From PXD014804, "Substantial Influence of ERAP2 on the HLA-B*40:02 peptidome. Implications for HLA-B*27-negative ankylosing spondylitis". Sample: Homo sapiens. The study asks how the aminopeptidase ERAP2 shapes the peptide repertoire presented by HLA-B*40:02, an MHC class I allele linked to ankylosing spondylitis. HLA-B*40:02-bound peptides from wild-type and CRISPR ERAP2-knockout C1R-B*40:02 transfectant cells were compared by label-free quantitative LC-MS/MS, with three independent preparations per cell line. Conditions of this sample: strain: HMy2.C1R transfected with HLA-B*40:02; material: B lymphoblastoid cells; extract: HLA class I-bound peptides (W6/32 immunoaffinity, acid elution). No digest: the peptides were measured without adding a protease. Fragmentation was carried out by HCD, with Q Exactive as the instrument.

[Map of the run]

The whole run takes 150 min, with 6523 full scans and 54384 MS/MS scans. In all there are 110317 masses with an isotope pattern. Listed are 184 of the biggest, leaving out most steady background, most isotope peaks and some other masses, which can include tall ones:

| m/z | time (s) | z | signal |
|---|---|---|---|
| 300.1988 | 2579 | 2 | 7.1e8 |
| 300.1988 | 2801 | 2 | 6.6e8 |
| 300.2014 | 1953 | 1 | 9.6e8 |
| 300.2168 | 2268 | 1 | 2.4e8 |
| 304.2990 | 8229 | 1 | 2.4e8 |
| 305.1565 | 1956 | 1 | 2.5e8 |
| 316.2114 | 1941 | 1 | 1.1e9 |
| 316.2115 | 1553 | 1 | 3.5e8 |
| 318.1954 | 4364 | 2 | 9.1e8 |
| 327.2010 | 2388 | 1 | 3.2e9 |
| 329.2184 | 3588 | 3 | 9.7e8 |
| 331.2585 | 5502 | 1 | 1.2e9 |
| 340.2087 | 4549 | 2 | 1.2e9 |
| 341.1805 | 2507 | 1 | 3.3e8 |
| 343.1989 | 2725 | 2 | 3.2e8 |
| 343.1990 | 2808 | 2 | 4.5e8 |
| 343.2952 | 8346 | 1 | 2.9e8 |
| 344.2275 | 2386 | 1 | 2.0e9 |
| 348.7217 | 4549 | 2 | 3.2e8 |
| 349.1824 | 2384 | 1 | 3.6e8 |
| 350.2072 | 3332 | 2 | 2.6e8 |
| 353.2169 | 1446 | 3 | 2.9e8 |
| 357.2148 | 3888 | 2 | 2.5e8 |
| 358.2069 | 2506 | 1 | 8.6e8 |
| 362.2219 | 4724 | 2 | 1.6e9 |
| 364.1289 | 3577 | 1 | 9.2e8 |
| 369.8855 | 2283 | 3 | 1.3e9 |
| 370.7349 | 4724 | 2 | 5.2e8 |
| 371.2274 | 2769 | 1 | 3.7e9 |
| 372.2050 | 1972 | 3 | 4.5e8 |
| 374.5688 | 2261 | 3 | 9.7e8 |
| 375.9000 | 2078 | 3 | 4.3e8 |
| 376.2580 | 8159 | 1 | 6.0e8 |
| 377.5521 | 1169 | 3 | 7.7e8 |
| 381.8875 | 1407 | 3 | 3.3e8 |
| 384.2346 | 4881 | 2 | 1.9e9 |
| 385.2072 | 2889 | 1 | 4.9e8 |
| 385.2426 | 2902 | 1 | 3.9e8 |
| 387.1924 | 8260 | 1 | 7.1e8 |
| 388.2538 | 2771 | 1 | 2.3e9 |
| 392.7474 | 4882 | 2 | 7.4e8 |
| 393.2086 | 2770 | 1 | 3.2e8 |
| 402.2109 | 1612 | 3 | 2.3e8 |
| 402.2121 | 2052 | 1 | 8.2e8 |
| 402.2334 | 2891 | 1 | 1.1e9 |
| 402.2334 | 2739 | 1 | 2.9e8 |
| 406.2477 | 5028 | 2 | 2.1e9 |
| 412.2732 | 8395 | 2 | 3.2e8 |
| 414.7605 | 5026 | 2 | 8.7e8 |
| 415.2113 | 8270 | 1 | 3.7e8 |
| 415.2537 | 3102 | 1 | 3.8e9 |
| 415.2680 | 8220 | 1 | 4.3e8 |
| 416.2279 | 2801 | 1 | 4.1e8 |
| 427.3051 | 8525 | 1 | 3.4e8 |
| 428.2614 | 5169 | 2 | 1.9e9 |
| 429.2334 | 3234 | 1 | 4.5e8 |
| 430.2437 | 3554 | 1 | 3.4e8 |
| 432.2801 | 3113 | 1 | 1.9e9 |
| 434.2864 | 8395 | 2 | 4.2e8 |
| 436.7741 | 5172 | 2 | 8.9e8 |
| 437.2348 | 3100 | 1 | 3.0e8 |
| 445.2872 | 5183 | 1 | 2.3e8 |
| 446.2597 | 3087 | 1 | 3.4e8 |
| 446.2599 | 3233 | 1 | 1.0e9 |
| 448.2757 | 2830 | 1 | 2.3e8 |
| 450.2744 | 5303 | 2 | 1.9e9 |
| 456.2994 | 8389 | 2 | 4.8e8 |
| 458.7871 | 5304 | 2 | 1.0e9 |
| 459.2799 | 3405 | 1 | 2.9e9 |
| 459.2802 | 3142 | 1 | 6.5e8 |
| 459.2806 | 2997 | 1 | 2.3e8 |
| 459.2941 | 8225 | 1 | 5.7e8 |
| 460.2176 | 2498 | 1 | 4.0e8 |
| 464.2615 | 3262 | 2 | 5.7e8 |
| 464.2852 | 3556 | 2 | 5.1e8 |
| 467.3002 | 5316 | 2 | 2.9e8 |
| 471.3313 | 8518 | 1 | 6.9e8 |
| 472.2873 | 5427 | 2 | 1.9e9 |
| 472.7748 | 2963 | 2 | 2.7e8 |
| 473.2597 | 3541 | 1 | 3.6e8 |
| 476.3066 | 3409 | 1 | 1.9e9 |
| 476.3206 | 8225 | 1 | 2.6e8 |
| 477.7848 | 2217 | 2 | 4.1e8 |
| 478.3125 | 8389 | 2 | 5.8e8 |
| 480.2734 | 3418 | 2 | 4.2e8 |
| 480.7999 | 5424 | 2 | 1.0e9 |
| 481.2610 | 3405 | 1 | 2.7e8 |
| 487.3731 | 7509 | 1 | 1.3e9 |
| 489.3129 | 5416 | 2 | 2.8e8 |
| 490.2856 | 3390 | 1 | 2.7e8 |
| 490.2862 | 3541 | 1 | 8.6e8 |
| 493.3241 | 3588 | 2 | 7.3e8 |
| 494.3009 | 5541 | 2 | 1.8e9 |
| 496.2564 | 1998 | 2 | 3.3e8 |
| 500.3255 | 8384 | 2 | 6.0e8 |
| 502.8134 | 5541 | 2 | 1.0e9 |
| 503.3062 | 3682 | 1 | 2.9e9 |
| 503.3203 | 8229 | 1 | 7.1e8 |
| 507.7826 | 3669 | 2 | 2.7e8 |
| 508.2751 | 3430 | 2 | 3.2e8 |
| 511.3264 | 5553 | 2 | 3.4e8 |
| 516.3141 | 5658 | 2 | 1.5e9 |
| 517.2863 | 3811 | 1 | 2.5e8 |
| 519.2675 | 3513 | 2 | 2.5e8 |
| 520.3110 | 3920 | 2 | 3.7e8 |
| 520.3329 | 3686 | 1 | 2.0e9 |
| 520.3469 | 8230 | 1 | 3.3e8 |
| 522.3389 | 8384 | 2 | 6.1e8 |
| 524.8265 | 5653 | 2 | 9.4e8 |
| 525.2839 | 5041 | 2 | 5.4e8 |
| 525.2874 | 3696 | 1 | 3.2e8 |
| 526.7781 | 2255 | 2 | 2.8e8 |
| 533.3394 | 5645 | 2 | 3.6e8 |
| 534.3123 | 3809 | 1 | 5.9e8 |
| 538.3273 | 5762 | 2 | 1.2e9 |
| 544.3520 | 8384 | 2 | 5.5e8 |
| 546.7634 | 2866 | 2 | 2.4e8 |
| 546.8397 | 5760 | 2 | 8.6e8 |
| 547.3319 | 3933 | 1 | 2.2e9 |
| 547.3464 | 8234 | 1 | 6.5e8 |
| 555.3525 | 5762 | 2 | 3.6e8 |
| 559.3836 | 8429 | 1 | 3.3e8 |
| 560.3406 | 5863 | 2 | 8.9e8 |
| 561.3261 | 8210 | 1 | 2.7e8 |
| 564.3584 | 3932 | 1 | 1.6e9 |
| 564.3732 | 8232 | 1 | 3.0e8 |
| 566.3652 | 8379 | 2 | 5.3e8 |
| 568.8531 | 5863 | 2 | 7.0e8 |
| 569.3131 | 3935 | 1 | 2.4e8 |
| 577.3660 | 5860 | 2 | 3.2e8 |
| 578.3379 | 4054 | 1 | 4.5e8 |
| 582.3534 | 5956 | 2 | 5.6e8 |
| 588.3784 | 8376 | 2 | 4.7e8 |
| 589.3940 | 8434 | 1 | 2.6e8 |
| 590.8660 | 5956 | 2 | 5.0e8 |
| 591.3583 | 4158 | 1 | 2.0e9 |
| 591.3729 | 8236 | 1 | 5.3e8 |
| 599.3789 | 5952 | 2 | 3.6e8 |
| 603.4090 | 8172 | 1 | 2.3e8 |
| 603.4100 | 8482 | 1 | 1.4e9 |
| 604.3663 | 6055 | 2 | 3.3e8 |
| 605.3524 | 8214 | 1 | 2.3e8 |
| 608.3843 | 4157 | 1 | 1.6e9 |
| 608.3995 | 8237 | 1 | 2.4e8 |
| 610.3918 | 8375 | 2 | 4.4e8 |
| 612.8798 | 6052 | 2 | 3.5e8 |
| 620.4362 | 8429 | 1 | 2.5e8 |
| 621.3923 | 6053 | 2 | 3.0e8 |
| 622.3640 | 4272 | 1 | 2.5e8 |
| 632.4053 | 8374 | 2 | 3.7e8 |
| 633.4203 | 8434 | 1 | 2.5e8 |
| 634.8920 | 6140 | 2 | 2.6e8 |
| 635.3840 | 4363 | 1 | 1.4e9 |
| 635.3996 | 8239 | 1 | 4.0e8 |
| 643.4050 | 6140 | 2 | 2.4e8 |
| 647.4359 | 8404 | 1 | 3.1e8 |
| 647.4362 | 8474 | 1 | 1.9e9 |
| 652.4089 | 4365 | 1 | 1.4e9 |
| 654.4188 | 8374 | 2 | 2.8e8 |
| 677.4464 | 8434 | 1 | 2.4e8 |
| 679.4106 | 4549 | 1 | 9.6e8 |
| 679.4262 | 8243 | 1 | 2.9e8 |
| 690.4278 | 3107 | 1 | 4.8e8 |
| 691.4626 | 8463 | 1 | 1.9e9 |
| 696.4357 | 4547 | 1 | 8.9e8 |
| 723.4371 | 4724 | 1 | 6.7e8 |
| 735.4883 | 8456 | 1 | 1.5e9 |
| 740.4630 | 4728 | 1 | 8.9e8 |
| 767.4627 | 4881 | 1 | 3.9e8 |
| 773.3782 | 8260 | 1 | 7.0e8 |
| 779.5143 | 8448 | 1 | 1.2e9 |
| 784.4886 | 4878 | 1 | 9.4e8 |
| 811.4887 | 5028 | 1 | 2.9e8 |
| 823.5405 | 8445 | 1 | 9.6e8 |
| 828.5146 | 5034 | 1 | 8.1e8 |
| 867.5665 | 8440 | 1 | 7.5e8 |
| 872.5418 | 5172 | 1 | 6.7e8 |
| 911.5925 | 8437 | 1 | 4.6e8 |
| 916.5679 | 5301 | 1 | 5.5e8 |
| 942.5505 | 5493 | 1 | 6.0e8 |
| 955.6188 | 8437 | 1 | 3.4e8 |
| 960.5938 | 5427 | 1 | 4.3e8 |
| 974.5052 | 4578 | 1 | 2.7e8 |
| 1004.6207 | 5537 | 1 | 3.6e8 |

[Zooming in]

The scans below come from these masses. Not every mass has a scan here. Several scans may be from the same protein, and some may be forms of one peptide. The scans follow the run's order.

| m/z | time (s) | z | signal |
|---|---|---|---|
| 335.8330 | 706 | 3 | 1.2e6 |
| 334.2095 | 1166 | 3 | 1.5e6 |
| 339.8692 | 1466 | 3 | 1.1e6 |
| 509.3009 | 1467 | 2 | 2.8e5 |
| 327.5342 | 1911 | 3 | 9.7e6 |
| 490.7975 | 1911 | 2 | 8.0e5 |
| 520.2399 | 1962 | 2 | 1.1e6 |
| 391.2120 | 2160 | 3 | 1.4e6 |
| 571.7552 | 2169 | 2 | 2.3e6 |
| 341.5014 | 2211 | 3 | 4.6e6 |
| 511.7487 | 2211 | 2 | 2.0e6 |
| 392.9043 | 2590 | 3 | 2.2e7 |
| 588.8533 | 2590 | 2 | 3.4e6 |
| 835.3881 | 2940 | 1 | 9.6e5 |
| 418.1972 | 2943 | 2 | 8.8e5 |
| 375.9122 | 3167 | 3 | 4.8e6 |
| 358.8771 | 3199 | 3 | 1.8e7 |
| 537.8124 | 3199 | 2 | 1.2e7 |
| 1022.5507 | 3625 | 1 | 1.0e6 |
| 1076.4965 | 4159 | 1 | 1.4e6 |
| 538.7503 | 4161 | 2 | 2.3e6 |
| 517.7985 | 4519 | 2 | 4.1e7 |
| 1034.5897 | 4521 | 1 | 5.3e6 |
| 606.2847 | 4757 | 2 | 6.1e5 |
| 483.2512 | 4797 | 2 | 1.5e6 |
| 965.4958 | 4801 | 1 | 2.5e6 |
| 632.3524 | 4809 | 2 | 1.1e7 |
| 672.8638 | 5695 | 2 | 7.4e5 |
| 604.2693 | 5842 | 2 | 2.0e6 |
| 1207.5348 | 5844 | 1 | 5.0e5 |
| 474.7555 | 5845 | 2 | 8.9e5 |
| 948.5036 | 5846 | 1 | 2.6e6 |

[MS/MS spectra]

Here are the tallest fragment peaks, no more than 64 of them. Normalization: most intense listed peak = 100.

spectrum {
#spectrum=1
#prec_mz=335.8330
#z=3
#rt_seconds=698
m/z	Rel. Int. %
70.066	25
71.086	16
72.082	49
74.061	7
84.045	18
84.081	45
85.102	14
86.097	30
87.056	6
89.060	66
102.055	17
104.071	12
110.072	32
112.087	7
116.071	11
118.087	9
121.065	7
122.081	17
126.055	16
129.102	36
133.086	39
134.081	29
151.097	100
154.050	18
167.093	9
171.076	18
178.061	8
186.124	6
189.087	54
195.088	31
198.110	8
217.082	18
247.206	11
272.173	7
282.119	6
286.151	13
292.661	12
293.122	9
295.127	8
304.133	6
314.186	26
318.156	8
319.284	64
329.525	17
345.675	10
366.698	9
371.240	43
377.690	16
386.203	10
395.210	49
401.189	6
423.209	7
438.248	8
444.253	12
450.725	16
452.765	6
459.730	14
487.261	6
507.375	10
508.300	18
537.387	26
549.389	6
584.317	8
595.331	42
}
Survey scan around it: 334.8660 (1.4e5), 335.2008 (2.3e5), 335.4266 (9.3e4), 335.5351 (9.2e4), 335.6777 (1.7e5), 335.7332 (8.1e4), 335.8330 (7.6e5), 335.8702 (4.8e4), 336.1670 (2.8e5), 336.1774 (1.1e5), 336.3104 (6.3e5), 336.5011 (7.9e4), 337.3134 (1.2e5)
Interpretation: SEGHSHPRV (confidence 99%)
From: Protein lin-7 homolog A (LIN7A, O14910) (or a close relative)
Assigned peaks:
ion	m/z
immonium P	70.066
immonium V	72.082
immonium E-H2O	84.045
immonium E	102.055
immonium H	110.072
immonium R-NH3	112.087
y1	118.087
y3²⁺	186.124
a2	189.087
b2	217.082
int(GHS)	282.119
y6²⁺	366.698
y3	371.240
y7-H2O²⁺	386.203
y7²⁺	395.210
y8-H2O²⁺	450.725
y8²⁺	459.730
y4	508.300
y5	595.331

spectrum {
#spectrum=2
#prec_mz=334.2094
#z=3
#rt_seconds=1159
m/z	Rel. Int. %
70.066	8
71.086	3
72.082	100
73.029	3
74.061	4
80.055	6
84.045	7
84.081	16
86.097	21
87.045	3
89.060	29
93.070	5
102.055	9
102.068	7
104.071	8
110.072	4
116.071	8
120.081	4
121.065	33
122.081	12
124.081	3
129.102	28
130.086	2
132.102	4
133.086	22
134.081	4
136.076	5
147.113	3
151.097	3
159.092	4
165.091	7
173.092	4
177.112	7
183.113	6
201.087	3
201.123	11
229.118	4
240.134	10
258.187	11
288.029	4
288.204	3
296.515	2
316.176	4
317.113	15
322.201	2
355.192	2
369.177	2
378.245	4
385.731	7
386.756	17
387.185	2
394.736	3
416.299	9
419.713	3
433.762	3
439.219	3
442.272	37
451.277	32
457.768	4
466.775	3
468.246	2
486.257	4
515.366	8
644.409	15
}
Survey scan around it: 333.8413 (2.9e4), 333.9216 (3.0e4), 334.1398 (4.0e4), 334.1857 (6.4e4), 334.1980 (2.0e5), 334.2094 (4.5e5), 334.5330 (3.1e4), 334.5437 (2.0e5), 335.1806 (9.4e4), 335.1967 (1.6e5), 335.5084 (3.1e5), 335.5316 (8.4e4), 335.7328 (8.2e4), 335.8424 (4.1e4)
Interpretation: VEKEVKRL (confidence 99%)
From: Transcription initiation factor TFIID subunit 7 (TAF7, Q15545)
Assigned peaks:
ion	m/z
immonium V	72.082
immonium E-H2O	84.045
immonium K-NH3	84.081
immonium L/I	86.097
immonium E	102.055
y1	132.102
a2	201.123
b2	229.118
y4²⁺	258.187
y2	288.204
int(EKE-H2O)	369.177
y6-NH3²⁺	378.245
y6²⁺	386.756
int(EKE)	387.185
y3	416.299
y7-H2O²⁺	442.272
y7²⁺	451.277
b4-H2O	468.246
b4	486.257
y4	515.366
y5	644.409

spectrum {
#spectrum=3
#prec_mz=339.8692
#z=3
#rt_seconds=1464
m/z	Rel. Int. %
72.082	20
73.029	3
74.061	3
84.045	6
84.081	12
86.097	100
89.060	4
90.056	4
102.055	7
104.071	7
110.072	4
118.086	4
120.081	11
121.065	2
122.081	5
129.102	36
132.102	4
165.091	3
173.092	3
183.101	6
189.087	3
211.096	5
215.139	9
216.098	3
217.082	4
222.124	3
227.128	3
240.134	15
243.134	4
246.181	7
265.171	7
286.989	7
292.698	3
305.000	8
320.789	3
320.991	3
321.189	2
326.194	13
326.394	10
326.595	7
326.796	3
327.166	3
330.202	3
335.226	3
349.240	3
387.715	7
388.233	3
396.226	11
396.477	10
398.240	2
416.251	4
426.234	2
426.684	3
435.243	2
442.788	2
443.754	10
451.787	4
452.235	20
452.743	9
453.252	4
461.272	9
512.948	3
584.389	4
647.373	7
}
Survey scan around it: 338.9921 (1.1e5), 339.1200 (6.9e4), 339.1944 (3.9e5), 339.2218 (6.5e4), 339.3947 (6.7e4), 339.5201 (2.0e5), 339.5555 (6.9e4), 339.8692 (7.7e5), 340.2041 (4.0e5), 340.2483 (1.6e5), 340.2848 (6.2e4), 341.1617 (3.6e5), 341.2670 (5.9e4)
Interpretation: LEKSVSQKV (confidence 95%)
From: SNW domain-containing protein 1 (SNW1, Q13573)
Assigned peaks:
ion	m/z
immonium V	72.082
immonium E-H2O	84.045
immonium K-NH3	84.081
immonium L/I	86.097
immonium E	102.055
y1	118.086
a2	215.139
b2	243.134
y2	246.181
y7²⁺	388.233
y8-H2O²⁺	443.754
y4	461.272
y6	647.373

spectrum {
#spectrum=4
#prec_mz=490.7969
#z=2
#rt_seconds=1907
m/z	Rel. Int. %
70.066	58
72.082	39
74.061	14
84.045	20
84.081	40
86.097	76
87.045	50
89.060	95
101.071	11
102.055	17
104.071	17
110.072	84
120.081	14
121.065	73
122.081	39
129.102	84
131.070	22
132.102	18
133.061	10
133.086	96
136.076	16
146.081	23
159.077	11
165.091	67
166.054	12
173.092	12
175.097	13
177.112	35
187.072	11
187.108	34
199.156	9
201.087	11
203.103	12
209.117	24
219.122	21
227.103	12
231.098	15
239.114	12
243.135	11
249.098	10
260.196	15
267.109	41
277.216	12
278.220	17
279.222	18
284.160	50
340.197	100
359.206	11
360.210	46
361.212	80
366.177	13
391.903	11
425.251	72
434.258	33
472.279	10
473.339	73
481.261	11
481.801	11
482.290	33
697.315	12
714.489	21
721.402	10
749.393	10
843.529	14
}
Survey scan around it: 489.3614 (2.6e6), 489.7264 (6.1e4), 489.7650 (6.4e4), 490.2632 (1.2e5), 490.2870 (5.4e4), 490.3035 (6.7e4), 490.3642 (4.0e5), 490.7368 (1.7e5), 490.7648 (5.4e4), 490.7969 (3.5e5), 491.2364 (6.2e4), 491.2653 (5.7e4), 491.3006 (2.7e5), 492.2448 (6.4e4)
Interpretation: HEVKLNKL (confidence 99%)
From: V-type proton ATPase subunit d 1 (ATP6V0D1, P61421)
Assigned peaks:
ion	m/z
immonium V	72.082
immonium E-H2O	84.045
immonium K-NH3	84.081
immonium L/I	86.097
immonium E	102.055
immonium H	110.072
y1	132.102
a2	239.114
b2-H2O	249.098
y2	260.196
b2	267.109
b3	366.177
b7²⁺	425.251
precursor-NH3²⁺	482.290
y6	714.489
b6	721.402
y7	843.529

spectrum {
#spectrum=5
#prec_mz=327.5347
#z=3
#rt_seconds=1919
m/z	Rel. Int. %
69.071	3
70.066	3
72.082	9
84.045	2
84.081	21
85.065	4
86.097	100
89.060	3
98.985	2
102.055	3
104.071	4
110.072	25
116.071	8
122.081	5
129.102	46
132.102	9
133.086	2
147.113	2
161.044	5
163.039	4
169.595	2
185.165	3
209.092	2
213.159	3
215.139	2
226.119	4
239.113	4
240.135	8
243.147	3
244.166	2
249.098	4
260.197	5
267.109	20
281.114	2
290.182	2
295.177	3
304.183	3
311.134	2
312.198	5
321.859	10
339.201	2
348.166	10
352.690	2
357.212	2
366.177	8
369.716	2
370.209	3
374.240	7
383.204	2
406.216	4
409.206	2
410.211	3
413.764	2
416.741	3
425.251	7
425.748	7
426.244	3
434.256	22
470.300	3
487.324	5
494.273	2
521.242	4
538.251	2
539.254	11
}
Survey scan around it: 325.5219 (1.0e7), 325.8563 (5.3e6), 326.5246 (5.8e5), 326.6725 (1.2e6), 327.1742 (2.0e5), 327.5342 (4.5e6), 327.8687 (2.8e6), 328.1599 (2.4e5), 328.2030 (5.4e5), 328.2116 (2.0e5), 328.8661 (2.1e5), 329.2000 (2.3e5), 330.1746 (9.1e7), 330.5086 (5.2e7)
The same neutral mass as scan 4, at another charge and at about the same time. The peaks in common include scan 4's b2, b3, b7²⁺, y1 and y2.
Interpretation: HEVKLNKL (confidence 99%)
From: V-type proton ATPase subunit d 1 (ATP6V0D1, P61421)
Assigned peaks:
ion	m/z
immonium V	72.082
immonium E-H2O	84.045
immonium K-NH3	84.081
immonium L/I	86.097
immonium E	102.055
immonium H	110.072
y1	132.102
a2	239.113
int(NK)	243.147
y4²⁺	244.166
b2-H2O	249.098
y2	260.197
b2	267.109
b5-H2O²⁺	295.177
b5²⁺	304.183
precursor-NH3³⁺	321.859
b3-H2O	348.166
b6-NH3²⁺	352.690
y3-NH3	357.212
b3	366.177
y3	374.240
b7-NH3²⁺	416.741
b7²⁺	425.251
b7²⁺ iso1	425.748
y4-NH3	470.300
y4	487.324
b4	494.273

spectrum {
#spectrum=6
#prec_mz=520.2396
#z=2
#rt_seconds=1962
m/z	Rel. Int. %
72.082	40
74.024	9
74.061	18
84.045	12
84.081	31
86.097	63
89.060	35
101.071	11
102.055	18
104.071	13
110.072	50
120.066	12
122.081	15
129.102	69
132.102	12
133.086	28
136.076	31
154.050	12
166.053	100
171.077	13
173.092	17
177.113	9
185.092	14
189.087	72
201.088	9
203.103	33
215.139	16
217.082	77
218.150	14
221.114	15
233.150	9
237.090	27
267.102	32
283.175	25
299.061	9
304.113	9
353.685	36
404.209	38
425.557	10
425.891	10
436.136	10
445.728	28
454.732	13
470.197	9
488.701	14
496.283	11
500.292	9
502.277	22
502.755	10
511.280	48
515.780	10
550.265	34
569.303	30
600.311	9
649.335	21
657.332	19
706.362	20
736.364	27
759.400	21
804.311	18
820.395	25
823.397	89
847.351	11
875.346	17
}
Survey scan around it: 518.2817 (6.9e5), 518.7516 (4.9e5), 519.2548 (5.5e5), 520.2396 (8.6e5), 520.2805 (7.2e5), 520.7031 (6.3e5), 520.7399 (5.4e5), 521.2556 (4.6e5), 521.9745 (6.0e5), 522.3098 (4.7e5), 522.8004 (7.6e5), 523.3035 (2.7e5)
Interpretation: SESSVDRLM[Oxidation] (confidence 95%); or SESSVIM[Oxidation]DR (confidence 5%)
From: Coatomer subunit gamma-2 (COPG2, Q9UBF2)
Assigned peaks for the first candidate:
ion	m/z
immonium V	72.082
immonium E-H2O	84.045
immonium L/I	86.097
immonium E	102.055
y1	166.053
a2	189.087
y2-CH4SO	215.139
b2	217.082
b3	304.113
y4	550.265
y5	649.335
y6	736.364
y7-CH4SO	759.400
y7	823.397

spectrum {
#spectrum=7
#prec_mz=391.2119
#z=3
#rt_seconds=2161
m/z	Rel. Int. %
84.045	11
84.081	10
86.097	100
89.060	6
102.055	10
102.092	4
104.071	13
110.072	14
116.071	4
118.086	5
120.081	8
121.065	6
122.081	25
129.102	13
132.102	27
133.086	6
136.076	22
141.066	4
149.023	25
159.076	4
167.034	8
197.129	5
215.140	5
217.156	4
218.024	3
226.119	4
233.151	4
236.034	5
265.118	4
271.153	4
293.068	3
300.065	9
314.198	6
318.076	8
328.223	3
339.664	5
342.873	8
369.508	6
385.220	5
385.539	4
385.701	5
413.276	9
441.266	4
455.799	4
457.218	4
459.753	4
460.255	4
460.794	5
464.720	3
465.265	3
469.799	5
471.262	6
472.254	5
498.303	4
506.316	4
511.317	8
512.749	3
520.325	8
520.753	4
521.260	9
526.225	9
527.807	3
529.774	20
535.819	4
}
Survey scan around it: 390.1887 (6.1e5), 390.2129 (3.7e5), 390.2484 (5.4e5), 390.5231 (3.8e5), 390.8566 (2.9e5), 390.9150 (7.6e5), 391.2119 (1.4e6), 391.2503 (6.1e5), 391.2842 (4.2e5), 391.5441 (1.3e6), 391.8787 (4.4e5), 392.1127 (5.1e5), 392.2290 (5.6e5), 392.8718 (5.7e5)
Interpretation: IDREFHNKL (confidence 90%)
From: Protein LSM14 homolog A (LSM14A, Q8ND56)
Assigned peaks:
ion	m/z
immonium E-H2O	84.045
immonium K-NH3	84.081
immonium L/I	86.097
immonium E	102.055
immonium H	110.072
immonium F	120.081
y1	132.102
b3	385.220
precursor-NH3³⁺	385.539
y6-NH3²⁺	385.701
y7²⁺	472.254
y8-NH3²⁺	521.260
y8²⁺	529.774

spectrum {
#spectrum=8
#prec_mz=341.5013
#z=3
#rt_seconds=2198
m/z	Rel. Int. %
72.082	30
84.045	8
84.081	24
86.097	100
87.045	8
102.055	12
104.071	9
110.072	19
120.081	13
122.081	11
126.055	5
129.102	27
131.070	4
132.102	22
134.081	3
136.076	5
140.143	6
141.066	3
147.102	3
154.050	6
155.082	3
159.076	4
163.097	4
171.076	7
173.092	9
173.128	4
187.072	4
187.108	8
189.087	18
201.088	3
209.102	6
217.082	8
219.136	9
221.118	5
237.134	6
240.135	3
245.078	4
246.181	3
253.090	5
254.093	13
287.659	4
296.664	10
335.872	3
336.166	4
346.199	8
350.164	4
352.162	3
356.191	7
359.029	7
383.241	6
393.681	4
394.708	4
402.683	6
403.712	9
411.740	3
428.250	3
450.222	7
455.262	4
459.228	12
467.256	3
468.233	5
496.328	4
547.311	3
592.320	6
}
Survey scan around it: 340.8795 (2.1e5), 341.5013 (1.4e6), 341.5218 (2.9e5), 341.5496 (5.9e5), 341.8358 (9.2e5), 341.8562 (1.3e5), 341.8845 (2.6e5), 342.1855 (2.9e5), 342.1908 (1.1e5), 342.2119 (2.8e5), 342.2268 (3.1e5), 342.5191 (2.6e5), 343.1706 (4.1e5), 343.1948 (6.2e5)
Interpretation: SEDVHVHSL (confidence 99%)
From: Acyl-coenzyme A thioesterase 8 (ACOT8, O14734)
Assigned peaks:
ion	m/z
immonium V	72.082
immonium E-H2O	84.045
immonium L/I	86.097
immonium E	102.055
immonium H	110.072
y1	132.102
a2	189.087
b2	217.082
y2	219.136
int(VH)	237.134
int(ED)	245.078
y5-H2O²⁺	287.659
y5²⁺	296.664
y6²⁺	346.199
int(DVH)	352.162
y3	356.191
b7-H2O²⁺	393.681
y7-H2O²⁺	394.708
b7²⁺	402.683
y7²⁺	403.712
y4	455.262
y8-H2O²⁺	459.228
y8²⁺	468.233
y5	592.320

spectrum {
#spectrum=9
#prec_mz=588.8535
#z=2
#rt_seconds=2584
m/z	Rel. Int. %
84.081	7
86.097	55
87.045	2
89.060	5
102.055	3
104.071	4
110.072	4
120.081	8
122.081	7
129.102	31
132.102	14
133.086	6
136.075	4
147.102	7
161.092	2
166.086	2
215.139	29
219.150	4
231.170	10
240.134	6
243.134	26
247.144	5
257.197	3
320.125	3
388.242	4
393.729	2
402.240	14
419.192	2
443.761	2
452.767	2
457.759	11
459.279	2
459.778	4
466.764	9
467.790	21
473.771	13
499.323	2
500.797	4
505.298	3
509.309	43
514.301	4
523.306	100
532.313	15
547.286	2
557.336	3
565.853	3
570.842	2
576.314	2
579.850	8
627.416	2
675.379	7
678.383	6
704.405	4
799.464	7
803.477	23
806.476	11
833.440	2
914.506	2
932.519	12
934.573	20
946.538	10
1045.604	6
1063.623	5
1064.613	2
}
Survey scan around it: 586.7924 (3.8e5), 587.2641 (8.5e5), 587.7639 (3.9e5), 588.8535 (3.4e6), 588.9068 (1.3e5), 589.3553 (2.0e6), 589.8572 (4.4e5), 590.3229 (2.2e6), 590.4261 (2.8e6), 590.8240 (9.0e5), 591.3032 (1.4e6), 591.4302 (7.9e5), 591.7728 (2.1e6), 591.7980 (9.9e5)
Interpretation: IEKKKGDFVL (confidence 99%)
From: Guanylate-binding protein 4 (GBP4, Q96PP9)
Assigned peaks:
ion	m/z
immonium K-NH3	84.081
immonium L/I	86.097
immonium E	102.055
immonium F	120.081
y1	132.102
a2	215.139
int(FV-CO)	219.150
y2	231.170
b2	243.134
int(FV)	247.144
int(KK)	257.197
int(GDF)	320.125
int(GDFV)	419.192
y8-NH3²⁺	459.279
y8²⁺	467.790
b8²⁺	473.771
b4	499.323
b9-H2O²⁺	514.301
b9²⁺	523.306
y9²⁺	532.313
precursor-H2O²⁺	579.850
b5	627.416
y6	678.383
b7	799.464
y7	806.476
y8	934.573
b8	946.538
b9	1045.604
y9	1063.623

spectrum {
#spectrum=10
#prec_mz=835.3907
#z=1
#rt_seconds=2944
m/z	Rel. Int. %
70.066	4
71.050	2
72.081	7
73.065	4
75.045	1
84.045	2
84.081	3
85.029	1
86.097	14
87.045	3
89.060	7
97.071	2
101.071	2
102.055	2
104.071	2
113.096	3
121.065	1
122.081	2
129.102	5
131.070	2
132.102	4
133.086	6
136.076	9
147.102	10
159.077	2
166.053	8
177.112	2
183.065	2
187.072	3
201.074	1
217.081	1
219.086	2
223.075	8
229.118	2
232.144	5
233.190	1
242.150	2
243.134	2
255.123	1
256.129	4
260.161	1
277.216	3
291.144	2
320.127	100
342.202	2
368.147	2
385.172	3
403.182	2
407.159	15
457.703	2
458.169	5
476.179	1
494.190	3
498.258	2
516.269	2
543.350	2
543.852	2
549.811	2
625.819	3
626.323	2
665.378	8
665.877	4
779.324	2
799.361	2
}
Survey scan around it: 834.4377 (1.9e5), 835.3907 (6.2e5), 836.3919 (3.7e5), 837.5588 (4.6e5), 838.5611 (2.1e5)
Interpretation: LDISSPGM[Oxidation] (confidence 99%)
From: Transcription initiation factor TFIID subunit 7 (TAF7, Q15545)
Assigned peaks:
ion	m/z
immonium P	70.066
immonium L/I	86.097
y1-CH4SO	102.055
y2-CH4SO	159.077
y1	166.053
y2	223.075
b2	229.118
y3-CH4SO	256.129
y3	320.127
b3	342.202
int(DISS)	403.182
y4	407.159
y5-H2O	476.179
y5	494.190
b5-H2O	498.258
b5	516.269

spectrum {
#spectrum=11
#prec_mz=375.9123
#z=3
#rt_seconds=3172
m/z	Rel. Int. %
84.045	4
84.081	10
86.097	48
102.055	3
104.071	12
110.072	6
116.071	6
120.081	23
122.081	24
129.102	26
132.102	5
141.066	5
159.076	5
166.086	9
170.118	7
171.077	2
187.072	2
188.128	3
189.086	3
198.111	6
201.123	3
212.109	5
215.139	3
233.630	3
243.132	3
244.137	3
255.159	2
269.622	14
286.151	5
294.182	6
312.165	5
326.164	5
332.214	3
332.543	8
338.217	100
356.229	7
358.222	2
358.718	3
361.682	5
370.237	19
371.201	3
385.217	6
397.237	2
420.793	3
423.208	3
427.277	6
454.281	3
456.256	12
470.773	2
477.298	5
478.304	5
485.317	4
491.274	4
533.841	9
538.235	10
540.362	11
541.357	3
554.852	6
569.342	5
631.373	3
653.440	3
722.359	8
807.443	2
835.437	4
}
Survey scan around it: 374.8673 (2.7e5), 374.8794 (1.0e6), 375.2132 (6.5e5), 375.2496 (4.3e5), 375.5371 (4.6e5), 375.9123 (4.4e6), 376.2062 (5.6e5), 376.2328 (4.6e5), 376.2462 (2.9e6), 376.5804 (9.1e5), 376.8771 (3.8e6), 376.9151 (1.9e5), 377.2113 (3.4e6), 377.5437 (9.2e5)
Interpretation: REVALLRRL (confidence 95%)
From: Cyclin-dependent kinase 4 (CDK4, P11802)
Assigned peaks:
ion	m/z
immonium E-H2O	84.045
immonium L/I	86.097
immonium E	102.055
y1	132.102
b2	286.151
precursor-NH3³⁺	370.237
b3	385.217
y7²⁺	420.793
y3-NH3	427.277
b4	456.256
y8²⁺	485.317
y4-NH3	540.362
b5	569.342
y5-NH3	653.440

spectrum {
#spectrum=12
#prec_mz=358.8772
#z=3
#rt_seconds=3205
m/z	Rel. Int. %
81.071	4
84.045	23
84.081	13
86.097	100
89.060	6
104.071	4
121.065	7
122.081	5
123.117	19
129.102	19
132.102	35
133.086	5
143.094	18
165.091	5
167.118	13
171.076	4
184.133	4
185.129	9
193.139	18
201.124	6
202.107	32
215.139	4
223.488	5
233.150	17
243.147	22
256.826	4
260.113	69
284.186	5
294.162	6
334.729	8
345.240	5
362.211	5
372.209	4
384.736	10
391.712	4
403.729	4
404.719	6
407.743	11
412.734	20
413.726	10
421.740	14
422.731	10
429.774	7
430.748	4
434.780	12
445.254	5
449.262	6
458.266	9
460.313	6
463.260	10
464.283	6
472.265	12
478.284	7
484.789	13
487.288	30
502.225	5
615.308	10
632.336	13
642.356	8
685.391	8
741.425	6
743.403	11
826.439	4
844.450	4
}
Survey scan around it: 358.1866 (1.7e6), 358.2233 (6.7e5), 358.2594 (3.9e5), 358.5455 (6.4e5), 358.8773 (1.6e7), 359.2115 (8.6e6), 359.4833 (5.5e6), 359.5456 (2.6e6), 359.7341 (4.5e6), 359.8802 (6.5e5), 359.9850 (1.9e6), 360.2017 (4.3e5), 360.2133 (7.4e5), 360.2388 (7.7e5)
Interpretation: TDREIKVTL (confidence 99%)
From: Cyclin-dependent kinase 4 (CDK4, P11802)
Assigned peaks:
ion	m/z
immonium E-H2O	84.045
immonium K-NH3	84.081
immonium L/I	86.097
y1	132.102
y2-H2O	215.139
y2	233.150
b6²⁺	372.209
b7-H2O²⁺	412.734
b7²⁺	421.740
y7²⁺	429.774
y4	460.313
b8-H2O²⁺	463.260
b8²⁺	472.265
y8-H2O²⁺	478.284
y8²⁺	487.288
b4	502.225
b5	615.308
b6	743.403

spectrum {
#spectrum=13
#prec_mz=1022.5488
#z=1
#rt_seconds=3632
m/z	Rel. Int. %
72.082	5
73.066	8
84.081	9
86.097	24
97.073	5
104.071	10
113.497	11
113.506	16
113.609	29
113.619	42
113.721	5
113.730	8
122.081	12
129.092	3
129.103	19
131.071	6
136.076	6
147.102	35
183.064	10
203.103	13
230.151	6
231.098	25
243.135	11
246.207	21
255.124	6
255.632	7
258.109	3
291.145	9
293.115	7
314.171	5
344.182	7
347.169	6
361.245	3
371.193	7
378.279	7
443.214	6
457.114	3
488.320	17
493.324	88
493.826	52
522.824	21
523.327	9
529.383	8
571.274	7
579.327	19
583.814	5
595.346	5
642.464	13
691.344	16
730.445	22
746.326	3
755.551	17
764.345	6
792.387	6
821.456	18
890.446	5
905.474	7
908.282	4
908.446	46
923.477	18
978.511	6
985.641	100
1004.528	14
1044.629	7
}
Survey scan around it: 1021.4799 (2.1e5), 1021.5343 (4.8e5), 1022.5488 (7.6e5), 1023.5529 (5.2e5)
Interpretation: YEIERTIV (confidence 90%)
From: Pre-mRNA-splicing factor SPF27 (BCAS2, O75934)
Assigned peaks:
ion	m/z
immonium V	72.082
immonium L/I	86.097
immonium Y	136.076
b2	293.115
y4	488.320
b5	691.344
y6	730.445
b6	792.387
b7	905.474
precursor-H2O	1004.528

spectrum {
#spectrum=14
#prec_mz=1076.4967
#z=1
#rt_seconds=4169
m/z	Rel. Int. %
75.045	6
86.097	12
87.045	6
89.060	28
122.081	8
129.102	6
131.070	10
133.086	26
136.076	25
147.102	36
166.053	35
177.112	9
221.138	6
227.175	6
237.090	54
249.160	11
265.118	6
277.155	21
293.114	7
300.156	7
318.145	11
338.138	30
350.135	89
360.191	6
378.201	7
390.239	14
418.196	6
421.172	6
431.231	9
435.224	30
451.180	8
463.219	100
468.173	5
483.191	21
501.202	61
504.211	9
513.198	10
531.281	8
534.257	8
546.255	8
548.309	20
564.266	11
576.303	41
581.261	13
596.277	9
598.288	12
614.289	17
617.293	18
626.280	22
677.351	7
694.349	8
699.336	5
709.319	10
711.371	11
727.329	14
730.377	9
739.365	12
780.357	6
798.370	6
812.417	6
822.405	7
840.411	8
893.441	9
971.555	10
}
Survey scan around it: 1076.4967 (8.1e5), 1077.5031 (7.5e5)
Interpretation: GEYIIYTAM[Oxidation] (confidence 99%)
From: Coatomer subunit beta' (COPB2, P35606)
Assigned peaks:
ion	m/z
immonium L/I	86.097
immonium Y	136.076
y1	166.053
int(II)	227.175
y2	237.090
int(YI-CO)	249.160
int(YT)	265.118
int(YI)	277.155
int(EY)	293.114
y3	338.138
b3	350.135
int(IYT-H2O)	360.191
int(IYT)	378.201
int(YII)	390.239
a4	435.224
b4	463.219
y4-H2O	483.191
y4	501.202
a5	548.309
b5	576.303
y5-H2O	596.277
y5	614.289
a6	711.371
b6	739.365
a7	812.417
b7-H2O	822.405
b7	840.411
b8-H2O	893.441

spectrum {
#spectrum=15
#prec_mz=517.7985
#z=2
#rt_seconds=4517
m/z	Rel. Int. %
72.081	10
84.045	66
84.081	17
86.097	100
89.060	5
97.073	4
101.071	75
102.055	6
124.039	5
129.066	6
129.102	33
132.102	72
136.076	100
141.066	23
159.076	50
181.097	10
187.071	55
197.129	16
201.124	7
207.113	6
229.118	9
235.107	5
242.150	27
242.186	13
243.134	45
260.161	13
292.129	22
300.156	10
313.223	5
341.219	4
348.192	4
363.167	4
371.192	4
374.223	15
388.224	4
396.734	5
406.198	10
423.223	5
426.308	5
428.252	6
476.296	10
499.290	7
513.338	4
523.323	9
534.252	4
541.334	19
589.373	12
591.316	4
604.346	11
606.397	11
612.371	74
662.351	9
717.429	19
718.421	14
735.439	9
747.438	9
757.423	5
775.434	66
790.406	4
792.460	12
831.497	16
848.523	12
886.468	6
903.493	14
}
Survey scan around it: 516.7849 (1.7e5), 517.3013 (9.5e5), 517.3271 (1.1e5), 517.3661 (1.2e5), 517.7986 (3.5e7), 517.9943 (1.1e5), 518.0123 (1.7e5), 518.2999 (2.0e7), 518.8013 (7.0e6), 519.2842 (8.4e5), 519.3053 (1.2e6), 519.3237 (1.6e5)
Interpretation: GELKIAYQL (confidence 99%)
From: Coatomer subunit beta' (COPB2, P35606)
Assigned peaks:
ion	m/z
immonium E-H2O	84.045
immonium K-NH3	84.081
immonium L/I	86.097
immonium Q	101.071
immonium E	102.055
y1	132.102
immonium Y	136.076
a2	159.076
b2	187.071
int(AY-CO)	207.113
int(AY)	235.107
y2-H2O	242.150
int(LK)	242.186
y2-NH3	243.134
y2	260.161
int(YQ)	292.129
b3	300.156
int(KIA)	313.223
int(IAY)	348.192
int(AYQ)	363.167
b7²⁺	388.224
y3-NH3	406.198
y3	423.223
int(LKIA)	426.308
b4	428.252
a5	513.338
b5-H2O	523.323
b5	541.334
b6	612.371
y6	735.439
a7	747.438
b7-H2O	757.423
b7	775.434
y7-NH3	831.497
y7	848.523
b8-NH3	886.468
b8	903.493

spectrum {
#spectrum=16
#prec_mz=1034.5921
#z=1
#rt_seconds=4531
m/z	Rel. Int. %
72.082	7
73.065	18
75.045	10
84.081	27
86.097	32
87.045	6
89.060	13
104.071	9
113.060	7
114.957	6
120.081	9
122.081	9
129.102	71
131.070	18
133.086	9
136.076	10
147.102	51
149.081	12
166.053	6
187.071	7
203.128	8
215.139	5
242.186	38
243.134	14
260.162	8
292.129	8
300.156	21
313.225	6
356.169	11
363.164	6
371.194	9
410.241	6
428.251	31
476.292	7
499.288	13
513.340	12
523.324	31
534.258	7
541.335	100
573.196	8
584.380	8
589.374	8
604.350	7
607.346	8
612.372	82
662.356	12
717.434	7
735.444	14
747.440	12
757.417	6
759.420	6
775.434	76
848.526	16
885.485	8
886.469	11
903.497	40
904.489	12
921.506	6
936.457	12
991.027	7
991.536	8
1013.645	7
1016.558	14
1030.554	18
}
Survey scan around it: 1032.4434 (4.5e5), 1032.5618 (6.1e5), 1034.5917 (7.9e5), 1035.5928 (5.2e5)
The same neutral mass as scan 15, at another charge and at about the same time. The peaks in common include scan 15's b4, b5, b6, b7, b8, y2, y6 and y7.
Interpretation: GELKIAYQL (confidence 99%)
From: Coatomer subunit beta' (COPB2, P35606)
Assigned peaks:
ion	m/z
immonium K-NH3	84.081
immonium L/I	86.097
immonium Y	136.076
b2	187.071
int(EL-CO)	215.139
int(LK)	242.186
int(EL)	243.134
y2	260.162
int(YQ)	292.129
b3	300.156
int(KIA)	313.225
b4-H2O	410.241
b4	428.251
a5	513.340
b5-H2O	523.324
b5	541.335
a6	584.380
y5	607.346
b6	612.372
y6	735.444
a7	747.440
b7	775.434
y7	848.526
b8-H2O	885.485
b8-NH3	886.469
b8	903.497

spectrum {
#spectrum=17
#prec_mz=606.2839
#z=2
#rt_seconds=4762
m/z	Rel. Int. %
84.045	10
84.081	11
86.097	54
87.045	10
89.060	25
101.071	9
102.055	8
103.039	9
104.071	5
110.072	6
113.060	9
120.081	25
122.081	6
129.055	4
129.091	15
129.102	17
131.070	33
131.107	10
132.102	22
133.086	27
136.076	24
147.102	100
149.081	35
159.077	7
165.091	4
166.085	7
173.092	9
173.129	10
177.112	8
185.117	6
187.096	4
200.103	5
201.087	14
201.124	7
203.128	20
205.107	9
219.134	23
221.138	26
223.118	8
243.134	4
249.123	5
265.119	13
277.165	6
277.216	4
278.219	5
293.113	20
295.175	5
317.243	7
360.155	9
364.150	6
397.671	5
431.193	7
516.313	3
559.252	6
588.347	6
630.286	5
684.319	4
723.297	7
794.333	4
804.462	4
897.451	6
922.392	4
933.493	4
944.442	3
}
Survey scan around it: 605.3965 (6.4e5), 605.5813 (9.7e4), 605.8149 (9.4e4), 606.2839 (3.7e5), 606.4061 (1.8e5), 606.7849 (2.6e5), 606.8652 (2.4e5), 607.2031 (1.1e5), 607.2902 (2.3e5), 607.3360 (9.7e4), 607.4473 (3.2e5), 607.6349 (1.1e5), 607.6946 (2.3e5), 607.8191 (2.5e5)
Interpretation: YEAPFDAQASL (confidence 99%)
From: Mitochondrial import inner membrane translocase subunit Tim29 (TIMM29, Q9BSF4)
Assigned peaks:
ion	m/z
immonium E-H2O	84.045
immonium L/I	86.097
immonium Q	101.071
immonium E	102.055
immonium F	120.081
y1	132.102
immonium Y	136.076
y2-H2O	201.124
y2	219.134
a2	265.119
b2	293.113
int(PFD)	360.155
b3	364.150
int(APFD)	431.193
int(PFDAQ)	559.252
int(PFDAQA)	630.286
b6	723.297
b7	794.333
b8	922.392

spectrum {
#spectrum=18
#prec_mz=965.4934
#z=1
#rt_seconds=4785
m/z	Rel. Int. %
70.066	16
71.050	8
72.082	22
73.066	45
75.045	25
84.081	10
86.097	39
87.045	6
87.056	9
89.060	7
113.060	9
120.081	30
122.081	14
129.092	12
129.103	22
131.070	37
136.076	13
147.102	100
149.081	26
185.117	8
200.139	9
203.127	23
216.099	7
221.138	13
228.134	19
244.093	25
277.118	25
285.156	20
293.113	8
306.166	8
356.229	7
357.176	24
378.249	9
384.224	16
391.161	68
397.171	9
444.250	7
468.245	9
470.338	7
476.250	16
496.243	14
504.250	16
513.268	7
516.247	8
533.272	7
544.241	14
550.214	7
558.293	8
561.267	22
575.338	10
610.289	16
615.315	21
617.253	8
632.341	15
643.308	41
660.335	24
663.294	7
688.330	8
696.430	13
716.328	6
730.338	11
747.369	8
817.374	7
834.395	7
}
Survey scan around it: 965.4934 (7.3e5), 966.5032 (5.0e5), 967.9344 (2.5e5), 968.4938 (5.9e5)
Interpretation: FENLGVSSL (confidence 99%)
From: Deoxynucleoside triphosphate triphosphohydrolase SAMHD1 (SAMHD1, Q9Y3Z3)
Assigned peaks:
ion	m/z
immonium V	72.082
immonium L/I	86.097
immonium N	87.056
immonium F	120.081
b2	277.118
int(NLG)	285.156
y3	306.166
int(ENL)	357.176
int(NLGV)	384.224
b3	391.161
a4	476.250
b4	504.250
a5	533.272
b5-NH3	544.241
b5	561.267
y6	575.338
a6	632.341
b6-NH3	643.308
b6	660.335
b7-NH3	730.338
b7	747.369
b8-NH3	817.374
b8	834.395

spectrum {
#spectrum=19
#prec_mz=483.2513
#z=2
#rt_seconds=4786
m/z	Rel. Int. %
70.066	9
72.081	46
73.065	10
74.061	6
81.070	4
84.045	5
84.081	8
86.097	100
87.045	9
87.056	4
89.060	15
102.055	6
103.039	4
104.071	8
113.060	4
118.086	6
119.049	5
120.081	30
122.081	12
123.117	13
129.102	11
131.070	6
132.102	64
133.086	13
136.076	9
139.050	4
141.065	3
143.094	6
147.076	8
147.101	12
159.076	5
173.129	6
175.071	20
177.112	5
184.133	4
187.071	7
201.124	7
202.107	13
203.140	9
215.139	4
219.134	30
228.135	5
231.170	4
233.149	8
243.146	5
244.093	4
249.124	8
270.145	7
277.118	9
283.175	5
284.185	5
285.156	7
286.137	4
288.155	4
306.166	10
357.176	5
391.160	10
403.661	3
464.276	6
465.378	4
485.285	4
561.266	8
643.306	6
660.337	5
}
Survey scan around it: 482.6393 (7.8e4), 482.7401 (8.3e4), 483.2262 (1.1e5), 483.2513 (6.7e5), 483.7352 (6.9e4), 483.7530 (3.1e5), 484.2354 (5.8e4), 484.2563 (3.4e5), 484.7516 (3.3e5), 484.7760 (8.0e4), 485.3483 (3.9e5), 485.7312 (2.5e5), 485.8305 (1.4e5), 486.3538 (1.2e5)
Same neutral mass as scan 18, at another charge and at about the same time. Shared peaks include scan 18's b2, b3, b5, b6 and y3.
Interpretation: FENLGVSSL (confidence 99%)
From: Deoxynucleoside triphosphate triphosphohydrolase SAMHD1 (SAMHD1, Q9Y3Z3)
Assigned peaks:
ion	m/z
immonium V	72.081
immonium E-H2O	84.045
immonium L/I	86.097
immonium N	87.056
immonium E	102.055
immonium F	120.081
y1	132.102
int(SS-CO)	147.076
int(SS)	175.071
y2-H2O	201.124
y2	219.134
int(NL)	228.135
int(EN)	244.093
a2	249.124
b2	277.118
int(NLG)	285.156
y3-H2O	288.155
y3	306.166
int(ENL)	357.176
b3	391.160
b5	561.266
b6-NH3	643.306
b6	660.337

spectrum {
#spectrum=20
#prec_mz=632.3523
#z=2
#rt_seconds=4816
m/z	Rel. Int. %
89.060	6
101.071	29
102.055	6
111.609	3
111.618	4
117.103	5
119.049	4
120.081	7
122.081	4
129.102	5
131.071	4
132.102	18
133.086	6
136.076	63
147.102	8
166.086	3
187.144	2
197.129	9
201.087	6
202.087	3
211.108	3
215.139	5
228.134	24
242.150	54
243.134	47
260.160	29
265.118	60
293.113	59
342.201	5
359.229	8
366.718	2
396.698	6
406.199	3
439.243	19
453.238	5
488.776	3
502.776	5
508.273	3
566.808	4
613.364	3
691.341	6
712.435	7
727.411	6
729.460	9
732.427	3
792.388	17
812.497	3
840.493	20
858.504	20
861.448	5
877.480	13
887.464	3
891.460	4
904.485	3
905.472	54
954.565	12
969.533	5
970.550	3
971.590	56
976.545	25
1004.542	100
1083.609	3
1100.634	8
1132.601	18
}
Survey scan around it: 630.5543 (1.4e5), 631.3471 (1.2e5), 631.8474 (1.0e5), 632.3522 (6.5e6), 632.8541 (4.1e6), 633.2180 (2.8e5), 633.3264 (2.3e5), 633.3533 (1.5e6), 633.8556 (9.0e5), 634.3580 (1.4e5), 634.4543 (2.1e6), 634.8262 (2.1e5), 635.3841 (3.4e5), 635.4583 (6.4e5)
Against scan 13, the neutral mass is about 241.15 Da heavier. Shared peaks include scan 13's b2, b5, b6 and b7. Moved by the same mass: that scan's y4 to 729.460 (y6 here), y6 to 971.590 (y8 here).
Interpretation: YEIERTIVQL (confidence 99%)
From: Pre-mRNA-splicing factor SPF27 (BCAS2, O75934)
Assigned peaks:
ion	m/z
immonium Q	101.071
immonium E	102.055
y1	132.102
immonium Y	136.076
int(TI-CO)	187.144
int(TI-H2O)	197.129
int(TI)	215.139
int(VQ)	228.134
y2-H2O	242.150
y2-NH3	243.134
y2	260.160
a2	265.118
b2	293.113
y3-NH3	342.201
y3	359.229
b6²⁺	396.698
b3	406.199
b7²⁺	453.238
b8²⁺	502.776
b9²⁺	566.808
b5	691.341
y6-NH3	712.435
y6	729.460
b6	792.388
y7-H2O	840.493
y7	858.504
a7	877.480
b7-H2O	887.464
b7	905.472
y8-NH3	954.565
y8	971.590
a8	976.545
b8	1004.542
y9-NH3	1083.609
y9	1100.634
b9	1132.601

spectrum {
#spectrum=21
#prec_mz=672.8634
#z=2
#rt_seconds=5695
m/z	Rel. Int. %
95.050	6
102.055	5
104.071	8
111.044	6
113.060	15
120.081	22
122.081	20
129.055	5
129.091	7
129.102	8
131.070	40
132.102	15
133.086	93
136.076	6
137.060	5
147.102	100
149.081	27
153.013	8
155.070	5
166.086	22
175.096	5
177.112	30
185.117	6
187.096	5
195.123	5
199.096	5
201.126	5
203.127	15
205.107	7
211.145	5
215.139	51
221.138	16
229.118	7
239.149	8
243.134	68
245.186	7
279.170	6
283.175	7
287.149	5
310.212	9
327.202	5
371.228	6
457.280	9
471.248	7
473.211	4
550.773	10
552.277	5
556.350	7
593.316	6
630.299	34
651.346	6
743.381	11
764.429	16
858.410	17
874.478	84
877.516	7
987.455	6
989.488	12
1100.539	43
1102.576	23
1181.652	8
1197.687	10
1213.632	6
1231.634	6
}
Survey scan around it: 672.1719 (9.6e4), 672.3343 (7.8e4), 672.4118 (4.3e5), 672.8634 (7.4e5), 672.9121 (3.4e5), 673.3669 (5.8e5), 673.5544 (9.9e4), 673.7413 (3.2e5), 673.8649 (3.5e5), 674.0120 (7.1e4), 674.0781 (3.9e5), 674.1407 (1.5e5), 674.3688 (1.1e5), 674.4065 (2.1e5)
Interpretation: IELDPRFNDIL (confidence 99%)
From: Casein kinase II subunit alpha (CSNK2A1, P68400) (or a close relative)
Assigned peaks:
ion	m/z
immonium E	102.055
immonium F	120.081
y1	132.102
a2	215.139
b2	243.134
y2	245.186
b4	471.248
b9²⁺	550.773
int(PRFND)	630.299
int(PRFNDI)	743.381
y7	874.478
b9	1100.539
y9	1102.576
b10	1213.632
y10	1231.634

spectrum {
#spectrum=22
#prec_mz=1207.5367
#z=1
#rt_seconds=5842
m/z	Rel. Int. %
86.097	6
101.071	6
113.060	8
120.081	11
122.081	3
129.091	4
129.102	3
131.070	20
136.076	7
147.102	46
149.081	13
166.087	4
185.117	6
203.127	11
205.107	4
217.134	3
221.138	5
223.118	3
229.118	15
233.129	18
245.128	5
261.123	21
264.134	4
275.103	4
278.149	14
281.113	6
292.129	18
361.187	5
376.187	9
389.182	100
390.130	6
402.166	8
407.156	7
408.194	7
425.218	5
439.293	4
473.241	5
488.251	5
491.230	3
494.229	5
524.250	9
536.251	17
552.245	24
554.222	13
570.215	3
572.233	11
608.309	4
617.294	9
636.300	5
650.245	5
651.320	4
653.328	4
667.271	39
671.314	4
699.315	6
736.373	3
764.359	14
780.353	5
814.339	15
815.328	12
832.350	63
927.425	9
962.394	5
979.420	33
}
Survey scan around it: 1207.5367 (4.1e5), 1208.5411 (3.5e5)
Interpretation: VEFPYQYDF (confidence 99%)
From: Bridge-like lipid transfer protein family member 2 (BLTP2, Q14667)
Assigned peaks:
ion	m/z
immonium Q	101.071
immonium F	120.081
immonium Y	136.076
y1	166.087
b2	229.118
y2	281.113
b3	376.187
int(PYQ)	389.182
int(QYD)	407.156
int(FPY)	408.194
b4	473.241
int(FPYQ)	536.251
int(PYQY)	552.245
y4-H2O	554.222
int(YQYD)	570.215
y4	572.233
a5	608.309
b5	636.300
int(PYQYD)	667.271
b6	764.359
y6-H2O	814.339
y6-NH3	815.328
y6	832.350
b7	927.425
y7-NH3	962.394
y7	979.420

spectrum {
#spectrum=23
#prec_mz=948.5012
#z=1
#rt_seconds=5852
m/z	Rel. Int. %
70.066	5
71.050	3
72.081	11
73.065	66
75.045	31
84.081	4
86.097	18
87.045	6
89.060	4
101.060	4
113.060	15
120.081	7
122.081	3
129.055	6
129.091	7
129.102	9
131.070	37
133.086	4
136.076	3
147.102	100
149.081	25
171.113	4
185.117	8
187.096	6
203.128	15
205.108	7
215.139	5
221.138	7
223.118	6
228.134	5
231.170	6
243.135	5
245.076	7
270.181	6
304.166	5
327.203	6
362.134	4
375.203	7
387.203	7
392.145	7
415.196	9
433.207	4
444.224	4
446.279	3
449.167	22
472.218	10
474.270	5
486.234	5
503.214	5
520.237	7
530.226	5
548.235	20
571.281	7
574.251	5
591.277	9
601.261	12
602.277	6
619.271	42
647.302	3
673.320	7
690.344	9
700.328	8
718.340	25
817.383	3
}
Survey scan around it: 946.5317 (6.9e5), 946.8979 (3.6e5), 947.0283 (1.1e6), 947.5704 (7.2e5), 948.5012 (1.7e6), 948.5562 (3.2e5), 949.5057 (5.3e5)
Interpretation: DEFGVAVVI (confidence 99%)
From: DNA repair protein RAD51 homolog 1 (RAD51, Q06609)
Assigned peaks:
ion	m/z
immonium V	72.081
immonium L/I	86.097
immonium F	120.081
int(GVA)	228.134
y2	231.170
b2	245.076
int(VAV)	270.181
int(FGV)	304.166
int(GVAV)	327.203
int(FGVA)	375.203
b3	392.145
int(EFGV)	433.207
b4	449.167
a5	520.237
b5-H2O	530.226
b5	548.235
a6	591.277
b6-H2O	601.261
b6	619.271
a7	690.344
b7-H2O	700.328
b7	718.340

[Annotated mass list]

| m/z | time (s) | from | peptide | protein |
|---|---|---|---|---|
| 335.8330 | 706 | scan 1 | SEGHSHPRV | LIN7A (or a close relative) |
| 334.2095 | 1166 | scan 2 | VEKEVKRL | TAF7 |
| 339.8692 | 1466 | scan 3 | LEKSVSQKV | SNW1 |
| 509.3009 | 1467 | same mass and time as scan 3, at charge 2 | LEKSVSQKV | SNW1 |
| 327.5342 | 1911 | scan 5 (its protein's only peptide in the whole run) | HEVKLNKL | ATP6V0D1 (rests on one peptide) |
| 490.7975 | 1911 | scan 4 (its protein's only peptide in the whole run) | HEVKLNKL | ATP6V0D1 (rests on one peptide) |
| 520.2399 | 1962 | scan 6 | SESSVDRLM[Oxidation] | COPG2 |
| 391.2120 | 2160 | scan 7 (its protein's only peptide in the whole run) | IDREFHNKL | LSM14A (rests on one peptide) |
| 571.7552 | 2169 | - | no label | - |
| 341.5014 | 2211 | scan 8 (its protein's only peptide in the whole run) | SEDVHVHSL | ACOT8 (rests on one peptide) |
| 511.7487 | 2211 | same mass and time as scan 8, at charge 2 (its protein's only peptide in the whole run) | SEDVHVHSL | ACOT8 (rests on one peptide) |
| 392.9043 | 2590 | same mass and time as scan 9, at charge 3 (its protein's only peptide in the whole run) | IEKKKGDFVL | GBP4 (rests on one peptide) |
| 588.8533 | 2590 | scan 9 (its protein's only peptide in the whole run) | IEKKKGDFVL | GBP4 (rests on one peptide) |
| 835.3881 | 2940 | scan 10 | LDISSPGM[Oxidation] | TAF7 |
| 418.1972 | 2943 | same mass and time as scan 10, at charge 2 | LDISSPGM[Oxidation] | TAF7 |
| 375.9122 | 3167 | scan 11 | REVALLRRL | CDK4 |
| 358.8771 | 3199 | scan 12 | TDREIKVTL | CDK4 |
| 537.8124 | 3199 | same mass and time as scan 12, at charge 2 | TDREIKVTL | CDK4 |
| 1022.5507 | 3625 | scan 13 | YEIERTIV | BCAS2 |
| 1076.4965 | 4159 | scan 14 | GEYIIYTAM[Oxidation] | COPB2 |
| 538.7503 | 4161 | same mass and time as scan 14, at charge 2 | GEYIIYTAM[Oxidation] | COPB2 |
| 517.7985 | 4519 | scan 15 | GELKIAYQL | COPB2 |
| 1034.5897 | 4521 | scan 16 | GELKIAYQL | COPB2 |
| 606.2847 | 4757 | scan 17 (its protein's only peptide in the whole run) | YEAPFDAQASL | TIMM29 (rests on one peptide) |
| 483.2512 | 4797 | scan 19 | FENLGVSSL | SAMHD1 |
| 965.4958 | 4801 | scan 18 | FENLGVSSL | SAMHD1 |
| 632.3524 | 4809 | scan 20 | YEIERTIVQL | BCAS2 |
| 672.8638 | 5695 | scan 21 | IELDPRFNDIL | CSNK2A1 (or a close relative) |
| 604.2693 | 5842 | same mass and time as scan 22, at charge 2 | VEFPYQYDF | BLTP2 |
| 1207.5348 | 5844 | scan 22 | VEFPYQYDF | BLTP2 |
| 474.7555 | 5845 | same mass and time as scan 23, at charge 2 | DEFGVAVVI | RAD51 |
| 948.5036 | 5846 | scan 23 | DEFGVAVVI | RAD51 |

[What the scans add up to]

- Scans 2 and 10: 2 peptides of Transcription initiation factor TFIID subunit 7 (TAF7, Q15545). These scans cover residues 162-169 and 197-204 of its 349 residues.
- Scans 11 and 12: 2 peptides of Cyclin-dependent kinase 4 (CDK4, P11802). These scans cover residues 55-63 and 83-91 of its 303 residues.
- Scans 13 and 20: 2 peptides of Pre-mRNA-splicing factor SPF27 (BCAS2, O75934). These scans cover residues 193-202 of its 225 residues.
- Scans 14, 15 and 16: 2 peptides of Coatomer subunit beta' (COPB2, P35606). These scans cover residues 373-381 and 652-660 of its 906 residues.